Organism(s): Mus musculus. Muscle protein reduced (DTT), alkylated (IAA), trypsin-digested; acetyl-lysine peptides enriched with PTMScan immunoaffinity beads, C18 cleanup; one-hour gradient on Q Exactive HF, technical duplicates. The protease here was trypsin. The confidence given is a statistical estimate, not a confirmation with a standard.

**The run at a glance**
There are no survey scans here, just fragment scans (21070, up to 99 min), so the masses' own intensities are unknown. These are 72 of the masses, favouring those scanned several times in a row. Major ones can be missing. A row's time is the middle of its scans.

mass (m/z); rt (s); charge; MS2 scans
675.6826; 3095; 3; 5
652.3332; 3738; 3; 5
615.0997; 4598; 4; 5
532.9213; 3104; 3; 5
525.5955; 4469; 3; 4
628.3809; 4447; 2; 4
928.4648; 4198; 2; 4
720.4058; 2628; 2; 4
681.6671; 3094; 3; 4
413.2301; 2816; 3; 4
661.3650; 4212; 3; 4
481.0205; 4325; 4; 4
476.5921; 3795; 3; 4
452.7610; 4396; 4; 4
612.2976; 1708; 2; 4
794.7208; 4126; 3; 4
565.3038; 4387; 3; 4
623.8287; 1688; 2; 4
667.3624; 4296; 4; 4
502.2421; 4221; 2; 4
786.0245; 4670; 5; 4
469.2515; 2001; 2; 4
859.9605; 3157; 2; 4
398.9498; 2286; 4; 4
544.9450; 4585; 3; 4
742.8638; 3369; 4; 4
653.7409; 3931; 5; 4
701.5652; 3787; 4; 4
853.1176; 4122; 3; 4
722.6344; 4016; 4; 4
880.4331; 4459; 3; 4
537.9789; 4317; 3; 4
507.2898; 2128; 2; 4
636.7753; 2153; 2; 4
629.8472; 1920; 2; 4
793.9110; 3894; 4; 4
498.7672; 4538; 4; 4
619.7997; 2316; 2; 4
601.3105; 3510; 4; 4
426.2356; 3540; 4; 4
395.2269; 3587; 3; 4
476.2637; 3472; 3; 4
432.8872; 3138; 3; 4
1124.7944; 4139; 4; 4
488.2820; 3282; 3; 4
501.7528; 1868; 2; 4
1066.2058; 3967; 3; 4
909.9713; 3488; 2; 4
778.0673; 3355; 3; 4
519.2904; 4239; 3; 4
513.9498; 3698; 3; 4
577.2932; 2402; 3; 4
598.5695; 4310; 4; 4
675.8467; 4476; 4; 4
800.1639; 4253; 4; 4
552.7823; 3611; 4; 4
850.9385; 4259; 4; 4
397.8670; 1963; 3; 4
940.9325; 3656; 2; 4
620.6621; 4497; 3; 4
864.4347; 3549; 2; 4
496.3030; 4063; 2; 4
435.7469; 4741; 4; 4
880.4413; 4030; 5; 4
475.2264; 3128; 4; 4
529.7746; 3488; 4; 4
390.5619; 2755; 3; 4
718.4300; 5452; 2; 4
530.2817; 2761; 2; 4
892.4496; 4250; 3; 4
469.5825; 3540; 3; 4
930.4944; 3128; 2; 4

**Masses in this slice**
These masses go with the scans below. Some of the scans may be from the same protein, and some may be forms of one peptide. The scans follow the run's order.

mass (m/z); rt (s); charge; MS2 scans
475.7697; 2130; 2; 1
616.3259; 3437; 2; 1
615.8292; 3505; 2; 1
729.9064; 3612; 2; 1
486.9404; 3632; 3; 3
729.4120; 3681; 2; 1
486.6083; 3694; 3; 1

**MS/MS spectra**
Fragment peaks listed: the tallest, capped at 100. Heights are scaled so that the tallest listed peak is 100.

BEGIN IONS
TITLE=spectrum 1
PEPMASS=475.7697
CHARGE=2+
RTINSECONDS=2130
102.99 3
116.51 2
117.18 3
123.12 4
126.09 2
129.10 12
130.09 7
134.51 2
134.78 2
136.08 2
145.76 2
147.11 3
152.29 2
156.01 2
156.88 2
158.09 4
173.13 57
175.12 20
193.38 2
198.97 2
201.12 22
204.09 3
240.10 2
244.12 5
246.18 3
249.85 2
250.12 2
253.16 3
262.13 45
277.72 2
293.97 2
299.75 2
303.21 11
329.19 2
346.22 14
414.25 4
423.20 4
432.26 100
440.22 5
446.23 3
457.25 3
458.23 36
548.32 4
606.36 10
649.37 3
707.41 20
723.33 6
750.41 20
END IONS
Best match: SLTTMK[Carbamyl]VK, probability 0.85
Ions assigned:
y1-H2O	129.10
y1-NH3	130.09
y1	147.11
a2	173.13
b2	201.12
y2	246.18
y7++	432.26
y4	548.32
y5	649.37
y6	750.41

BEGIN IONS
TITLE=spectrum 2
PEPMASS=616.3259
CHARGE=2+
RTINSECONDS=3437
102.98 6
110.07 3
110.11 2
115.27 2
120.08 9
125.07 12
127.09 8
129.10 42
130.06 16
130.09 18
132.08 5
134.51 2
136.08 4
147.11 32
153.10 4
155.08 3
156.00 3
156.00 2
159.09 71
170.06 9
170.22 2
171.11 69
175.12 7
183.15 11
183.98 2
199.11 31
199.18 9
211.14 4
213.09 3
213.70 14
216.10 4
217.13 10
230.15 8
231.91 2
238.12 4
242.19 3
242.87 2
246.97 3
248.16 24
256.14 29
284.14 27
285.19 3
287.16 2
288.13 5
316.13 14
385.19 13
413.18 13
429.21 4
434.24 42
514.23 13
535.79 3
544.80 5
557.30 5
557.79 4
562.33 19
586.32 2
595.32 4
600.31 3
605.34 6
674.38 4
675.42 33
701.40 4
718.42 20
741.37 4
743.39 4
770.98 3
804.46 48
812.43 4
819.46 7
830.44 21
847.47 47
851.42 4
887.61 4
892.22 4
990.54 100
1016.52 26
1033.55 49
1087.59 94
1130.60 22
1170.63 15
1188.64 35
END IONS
Best match: TPWELK[Carbamyl]WTK, probability 0.90
Ions assigned:
y1-H2O	129.10
y1-NH3	130.09
y1	147.11
imm W	159.09
a2	171.11
b2	199.11
y2-H2O	230.15
y2	248.16
PW-CO internal	256.14
PW internal	284.14
LK[Carbamyl] internal	285.19
WT internal	288.13
WE internal	316.13
b3	385.19
PWE internal	413.18
WEL internal	429.21
y3	434.24
b4	514.23
WELK[Carbamyl] internal	600.31
y4	605.34
y5-NH3	701.40
y5	718.42
y6-NH3	830.44
y6	847.47
y7-NH3	1016.52
y7	1033.55
y8	1130.60

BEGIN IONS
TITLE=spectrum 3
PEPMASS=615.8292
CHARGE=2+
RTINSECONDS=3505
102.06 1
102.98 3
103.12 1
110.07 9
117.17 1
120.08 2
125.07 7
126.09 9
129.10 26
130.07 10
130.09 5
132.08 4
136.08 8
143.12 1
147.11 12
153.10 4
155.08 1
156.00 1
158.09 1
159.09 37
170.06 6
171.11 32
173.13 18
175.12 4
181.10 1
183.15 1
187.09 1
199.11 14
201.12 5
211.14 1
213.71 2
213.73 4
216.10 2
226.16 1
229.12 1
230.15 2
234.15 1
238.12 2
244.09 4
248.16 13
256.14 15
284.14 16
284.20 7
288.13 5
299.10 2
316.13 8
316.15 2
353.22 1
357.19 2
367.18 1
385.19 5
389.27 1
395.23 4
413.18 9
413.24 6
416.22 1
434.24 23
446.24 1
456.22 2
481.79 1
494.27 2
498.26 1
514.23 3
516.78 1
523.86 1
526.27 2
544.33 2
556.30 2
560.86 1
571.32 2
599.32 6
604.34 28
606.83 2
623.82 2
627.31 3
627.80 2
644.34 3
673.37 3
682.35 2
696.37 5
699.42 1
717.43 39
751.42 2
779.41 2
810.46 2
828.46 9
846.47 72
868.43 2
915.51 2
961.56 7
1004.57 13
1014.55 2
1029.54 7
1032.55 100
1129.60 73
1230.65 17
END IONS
Against scan 2, the neutral mass is about 0.99 Da lighter. Recurring here: that scan's b2, b3, b4, y1, y2 and y3. Moved by the same mass: scan 2's y4 to 604.34, y5 to 717.43, y6 to 846.47, y7 to 1032.55, y8 to 1129.60.
Best match: TPWELK[Acetyl]WTK, probability 0.99
Ions assigned:
imm E	102.06
imm K(ac)-NH3	126.09
y1-H2O	129.10
y1-NH3	130.09
imm K(ac)	143.12
y1	147.11
imm W	159.09
a2	171.11
b2-H2O	181.10
b2	199.11
y2-H2O	230.15
y2	248.16
PW-CO internal	256.14
PW internal	284.14
LK[Acetyl] internal	284.20
WT internal	288.13
WE internal	316.13
a3	357.19
b3-H2O	367.18
b3	385.19
ELK[Acetyl]-H2O internal	395.23
PWE internal	413.18
ELK[Acetyl] internal	413.24
y3-H2O	416.22
y3	434.24
b4	514.23
y7++	516.78
PWEL internal	526.27
y8-H2O++	556.30
LK[Acetyl]WT internal	571.32
WELK[Acetyl] internal	599.32
y4	604.34
prec-H2O++	606.83
PWELK[Acetyl] internal	696.37
y5-H2O	699.42
y5	717.43
b6-H2O	779.41
y6-H2O	828.46
y6	846.47
y7	1032.55
y8	1129.60
prec	1230.65

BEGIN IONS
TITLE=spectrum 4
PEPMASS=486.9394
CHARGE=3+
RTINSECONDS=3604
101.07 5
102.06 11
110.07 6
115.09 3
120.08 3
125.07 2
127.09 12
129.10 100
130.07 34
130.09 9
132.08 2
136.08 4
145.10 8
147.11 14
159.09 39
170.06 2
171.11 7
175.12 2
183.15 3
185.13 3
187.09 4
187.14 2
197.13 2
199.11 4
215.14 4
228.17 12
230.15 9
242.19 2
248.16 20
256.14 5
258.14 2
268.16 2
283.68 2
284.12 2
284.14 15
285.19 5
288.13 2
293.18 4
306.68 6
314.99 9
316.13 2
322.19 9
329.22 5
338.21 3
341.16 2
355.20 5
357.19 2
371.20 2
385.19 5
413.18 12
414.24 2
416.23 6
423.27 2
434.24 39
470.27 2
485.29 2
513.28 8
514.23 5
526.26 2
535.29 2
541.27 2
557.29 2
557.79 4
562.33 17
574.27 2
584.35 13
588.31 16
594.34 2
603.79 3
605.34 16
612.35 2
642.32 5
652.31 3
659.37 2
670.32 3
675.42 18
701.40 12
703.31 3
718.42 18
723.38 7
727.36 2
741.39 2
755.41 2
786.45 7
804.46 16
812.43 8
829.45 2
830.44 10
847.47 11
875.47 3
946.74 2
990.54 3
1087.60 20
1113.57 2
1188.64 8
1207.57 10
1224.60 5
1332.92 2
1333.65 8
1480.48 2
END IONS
Relative to scan 2, the neutral mass is about 227.16 Da heavier. Shared peaks include scan 2's y1, y2, y3, y4, y5 and y6. Moved by the same mass: that scan's b3 to 612.35 (b5 here), b4 to 741.39 (b6 here).
Best match: VKTPWELK[Carbamyl]WTK, probability 0.90
Ions assigned:
imm E	102.06
y1-H2O	129.10
y1-NH3	130.09
y1	147.11
imm W	159.09
b2	228.17
y2-H2O	230.15
y2	248.16
b5++	306.68
b3	329.22
b6++	371.20
TPW internal	385.19
PWE internal	413.18
ELK[Carbamyl] internal	414.24
y3-H2O	416.23
y3	434.24
KTPW internal	513.28
TPWE internal	514.23
PWEL internal	526.26
a5	584.35
y4-NH3	588.31
b5-H2O	594.34
y4	605.34
b5	612.35
y5-NH3	701.40
y5	718.42
b6-H2O	723.38
b6	741.39
y6-H2O	829.45
y6-NH3	830.44
y6	847.47
y8-NH3	1113.57

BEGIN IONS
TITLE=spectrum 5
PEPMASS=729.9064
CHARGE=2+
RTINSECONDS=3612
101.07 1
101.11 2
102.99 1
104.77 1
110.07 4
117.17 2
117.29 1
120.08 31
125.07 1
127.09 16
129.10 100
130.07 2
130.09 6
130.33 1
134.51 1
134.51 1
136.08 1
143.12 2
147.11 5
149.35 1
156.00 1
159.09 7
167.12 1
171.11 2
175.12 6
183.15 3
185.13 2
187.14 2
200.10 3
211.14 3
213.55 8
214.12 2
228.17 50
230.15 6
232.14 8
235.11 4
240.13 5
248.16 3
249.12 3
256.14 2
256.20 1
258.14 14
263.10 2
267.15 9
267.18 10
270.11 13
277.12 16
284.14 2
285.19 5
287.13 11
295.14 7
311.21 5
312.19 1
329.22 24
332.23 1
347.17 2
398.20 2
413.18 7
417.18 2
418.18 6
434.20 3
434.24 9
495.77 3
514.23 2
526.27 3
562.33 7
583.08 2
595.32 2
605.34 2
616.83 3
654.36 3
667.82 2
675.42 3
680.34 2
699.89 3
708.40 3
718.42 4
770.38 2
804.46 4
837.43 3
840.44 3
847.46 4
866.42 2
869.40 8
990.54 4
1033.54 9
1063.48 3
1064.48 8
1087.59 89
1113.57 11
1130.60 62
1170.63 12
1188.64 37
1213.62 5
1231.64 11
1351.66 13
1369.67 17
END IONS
The same neutral mass as scan 4, in a different charge state and at about the same time. Recurring here: that scan's b2, b3, y1, y2, y3, y4, y5 and y6.
Best match: VKTPWELK[Carbamyl]WTK, probability 0.90
Ions assigned:
imm K	101.11
y1-H2O	129.10
y1-NH3	130.09
y1	147.11
imm W	159.09
b2-NH3	211.14
b2	228.17
y2-H2O	230.15
y2	248.16
b3-H2O	311.21
b3-NH3	312.19
b3	329.22
PWE internal	413.18
y3	434.24
TPWE internal	514.23
PWEL internal	526.27
b5-NH3	595.32
y4	605.34
y5	718.42
y6	847.46
y7	1033.54
y8-NH3	1113.57
y8	1130.60
y9	1231.64

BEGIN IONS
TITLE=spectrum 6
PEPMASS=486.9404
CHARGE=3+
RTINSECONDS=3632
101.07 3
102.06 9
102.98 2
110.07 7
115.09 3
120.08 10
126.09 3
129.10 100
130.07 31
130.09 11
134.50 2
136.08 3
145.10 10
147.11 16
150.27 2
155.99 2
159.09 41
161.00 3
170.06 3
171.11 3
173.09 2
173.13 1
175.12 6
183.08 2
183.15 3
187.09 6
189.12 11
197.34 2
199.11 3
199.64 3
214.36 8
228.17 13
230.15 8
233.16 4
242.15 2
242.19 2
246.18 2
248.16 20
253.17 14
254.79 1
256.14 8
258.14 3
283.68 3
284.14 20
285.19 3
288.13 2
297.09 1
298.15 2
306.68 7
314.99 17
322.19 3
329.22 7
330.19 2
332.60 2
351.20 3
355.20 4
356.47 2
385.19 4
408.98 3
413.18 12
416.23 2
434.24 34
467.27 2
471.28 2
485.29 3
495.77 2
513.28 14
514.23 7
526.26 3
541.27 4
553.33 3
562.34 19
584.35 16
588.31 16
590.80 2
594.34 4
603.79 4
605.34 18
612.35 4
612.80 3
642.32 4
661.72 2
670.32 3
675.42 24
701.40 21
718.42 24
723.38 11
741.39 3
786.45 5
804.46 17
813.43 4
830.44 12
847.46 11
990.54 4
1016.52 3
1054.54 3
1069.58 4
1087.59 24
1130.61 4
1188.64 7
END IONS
The same neutral mass as scan 5, at another charge and at about the same time. Shared peaks include that scan's b2, b3, y1, y2, y3, y4, y5 and y6.
Best match: VKTPWELK[Carbamyl]WTK, probability 0.85
Ions assigned:
imm E	102.06
y1-H2O	129.10
y1-NH3	130.09
y1	147.11
imm W	159.09
b2	228.17
y2-H2O	230.15
y2	248.16
b5++	306.68
b3	329.22
y5-NH3++	351.20
TPW internal	385.19
PWE internal	413.18
y3-H2O	416.23
y3	434.24
KTPW internal	513.28
TPWE internal	514.23
PWEL internal	526.26
a5	584.35
y4-NH3	588.31
b5-H2O	594.34
y4	605.34
b5	612.35
y5-NH3	701.40
y5	718.42
b6-H2O	723.38
b6	741.39
y6-NH3	830.44
y6	847.46
y7-NH3	1016.52

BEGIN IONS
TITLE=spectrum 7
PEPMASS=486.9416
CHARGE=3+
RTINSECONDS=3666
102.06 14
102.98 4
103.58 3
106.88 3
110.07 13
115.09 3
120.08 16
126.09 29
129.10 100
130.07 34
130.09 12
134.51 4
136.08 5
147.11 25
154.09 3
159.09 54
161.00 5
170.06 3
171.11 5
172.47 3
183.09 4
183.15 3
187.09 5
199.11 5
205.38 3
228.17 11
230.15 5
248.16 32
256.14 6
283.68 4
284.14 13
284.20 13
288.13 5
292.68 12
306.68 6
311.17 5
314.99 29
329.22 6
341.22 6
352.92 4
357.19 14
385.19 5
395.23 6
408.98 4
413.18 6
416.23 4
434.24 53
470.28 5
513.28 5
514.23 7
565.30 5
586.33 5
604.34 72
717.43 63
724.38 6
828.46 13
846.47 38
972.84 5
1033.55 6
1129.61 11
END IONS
Best match: VKTPWELK[Acetyl]WTK picked at isotope +1, probability 0.99
Ions assigned:
imm E	102.06
imm K(ac)-NH3	126.09
y1-H2O	129.10
y1-NH3	130.09
y1	147.11
imm W	159.09
TP-CO internal	171.11
TP internal	199.11
b2	228.17
y2-H2O	230.15
y2	248.16
PW-CO internal	256.14
PW internal	284.14
LK[Acetyl] internal	284.20
WT internal	288.13
b5++	306.68
b3	329.22
K[Acetyl]W internal	357.19
TPW internal	385.19
PWE internal	413.18
y3-H2O	416.23
y3	434.24
LK[Acetyl]W internal	470.28
KTPW internal	513.28
TPWE internal	514.23
y8++	565.30
y4-H2O	586.33
y4	604.34
y5	717.43
y6-H2O	828.46
y6	846.47

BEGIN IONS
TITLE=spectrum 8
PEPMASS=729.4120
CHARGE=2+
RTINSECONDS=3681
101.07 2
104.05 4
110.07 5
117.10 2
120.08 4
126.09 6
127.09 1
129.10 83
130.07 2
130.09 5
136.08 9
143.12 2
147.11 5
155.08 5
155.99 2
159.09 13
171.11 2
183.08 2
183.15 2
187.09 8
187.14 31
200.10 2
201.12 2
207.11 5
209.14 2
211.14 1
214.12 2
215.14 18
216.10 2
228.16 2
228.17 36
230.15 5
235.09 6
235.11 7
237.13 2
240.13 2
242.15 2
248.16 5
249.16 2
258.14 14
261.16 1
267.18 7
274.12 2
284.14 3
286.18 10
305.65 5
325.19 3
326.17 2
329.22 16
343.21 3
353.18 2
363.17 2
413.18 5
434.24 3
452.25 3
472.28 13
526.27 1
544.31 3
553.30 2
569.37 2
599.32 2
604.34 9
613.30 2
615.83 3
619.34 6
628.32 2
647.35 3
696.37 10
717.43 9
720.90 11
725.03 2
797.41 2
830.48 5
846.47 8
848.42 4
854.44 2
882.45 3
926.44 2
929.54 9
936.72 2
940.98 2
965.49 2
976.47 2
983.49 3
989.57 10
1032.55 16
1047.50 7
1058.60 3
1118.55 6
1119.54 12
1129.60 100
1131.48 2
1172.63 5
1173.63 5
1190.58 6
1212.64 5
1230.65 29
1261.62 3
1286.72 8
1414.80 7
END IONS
Compared with scan 3, the neutral mass is about 227.17 Da heavier. The peaks in common include scan 3's y1, y2, y3, y4, y5, y6, y7 and y8.
Best match: VKTPWELK[Acetyl]WTK, probability 0.99
Ions assigned:
imm K(ac)-NH3	126.09
y1-H2O	129.10
y1-NH3	130.09
imm K(ac)	143.12
y1	147.11
imm W	159.09
b2-NH3	211.14
b2	228.17
y2-H2O	230.15
y2	248.16
b3	329.22
PWE internal	413.18
y3	434.24
PWEL internal	526.27
WELK[Acetyl] internal	599.32
y4	604.34
y9++	615.83
b10-H2O++	647.35
PWELK[Acetyl] internal	696.37
y5	717.43
prec-NH3++	720.90
y6	846.47
PWELK[Acetyl]W internal	882.45
y7	1032.55
y8	1129.60
y9-H2O	1212.64
y9	1230.65

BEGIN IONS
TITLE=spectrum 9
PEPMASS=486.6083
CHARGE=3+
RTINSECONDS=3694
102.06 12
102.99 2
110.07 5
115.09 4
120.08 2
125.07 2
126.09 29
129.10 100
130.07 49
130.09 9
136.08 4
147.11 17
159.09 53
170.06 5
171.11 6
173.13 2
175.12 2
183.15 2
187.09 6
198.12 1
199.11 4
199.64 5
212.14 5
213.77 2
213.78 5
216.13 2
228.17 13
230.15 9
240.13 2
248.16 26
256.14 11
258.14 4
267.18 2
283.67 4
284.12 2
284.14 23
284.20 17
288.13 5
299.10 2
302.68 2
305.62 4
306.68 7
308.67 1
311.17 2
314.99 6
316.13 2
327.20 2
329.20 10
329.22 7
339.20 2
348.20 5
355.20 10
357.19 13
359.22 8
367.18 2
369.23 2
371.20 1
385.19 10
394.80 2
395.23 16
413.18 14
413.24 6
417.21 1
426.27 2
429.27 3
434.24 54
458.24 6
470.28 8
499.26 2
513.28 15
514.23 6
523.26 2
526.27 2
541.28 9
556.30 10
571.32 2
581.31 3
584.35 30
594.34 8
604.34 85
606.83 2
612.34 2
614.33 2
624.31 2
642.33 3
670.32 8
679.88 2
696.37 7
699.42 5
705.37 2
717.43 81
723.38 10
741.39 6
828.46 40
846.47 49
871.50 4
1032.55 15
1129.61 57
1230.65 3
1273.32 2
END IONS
The same neutral mass as scan 8, at another charge and at about the same time. Shared peaks include scan 8's y2, y3, y4, y5, y6, y7, y8 and y9.
Best match: VKTPWELK[Acetyl]WTK, probability 0.99
Ions assigned:
imm E	102.06
imm K(ac)-NH3	126.09
y1-H2O	129.10
y1-NH3	130.09
y1	147.11
imm W	159.09
TP-CO internal	171.11
TP internal	199.11
b2	228.17
y2-H2O	230.15
y2	248.16
PW-CO internal	256.14
PW internal	284.14
LK[Acetyl] internal	284.20
WT internal	288.13
y4++	302.68
b5++	306.68
WE internal	316.13
K[Acetyl]W-CO internal	329.20
b3	329.22
K[Acetyl]W internal	357.19
y5++	359.22
TPW-H2O internal	367.18
b6++	371.20
TPW internal	385.19
ELK[Acetyl]-H2O internal	395.23
PWE internal	413.18
ELK[Acetyl] internal	413.24
y3-NH3	417.21
b4	426.27
y3	434.24
K[Acetyl]WT internal	458.24
LK[Acetyl]W internal	470.28
KTPW internal	513.28
TPWE internal	514.23
PWEL internal	526.27
y8-H2O++	556.30
LK[Acetyl]WT internal	571.32
a5	584.35
b5-H2O	594.34
y4	604.34
y9-H2O++	606.83
b5	612.34
y10++	679.88
PWELK[Acetyl] internal	696.37
y5-H2O	699.42
y5	717.43
b6-H2O	723.38
b6	741.39
y6-H2O	828.46
y6	846.47
y7	1032.55
y8	1129.61
y9	1230.65

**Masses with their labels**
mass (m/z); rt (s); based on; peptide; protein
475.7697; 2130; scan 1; SLTTMK[Carbamyl]VK; Mtatp8
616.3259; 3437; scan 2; TPWELK[Carbamyl]WTK; Mtatp8
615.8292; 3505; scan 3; TPWELK[Acetyl]WTK; Mtatp8
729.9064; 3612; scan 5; VKTPWELK[Carbamyl]WTK; Mtatp8
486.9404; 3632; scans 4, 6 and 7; VKTPWELK[Acetyl]WTK picked at isotope +1; Mtatp8
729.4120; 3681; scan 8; VKTPWELK[Acetyl]WTK; Mtatp8
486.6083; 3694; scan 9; VKTPWELK[Acetyl]WTK; Mtatp8

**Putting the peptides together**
- Scans 1, 2, 3, 4, 5, 6, 7, 8 and 9: 3 peptides of ATP synthase F(0) complex subunit 8 (Mtatp8, P03930). These scans cover residues 41-57 of its 67 residues.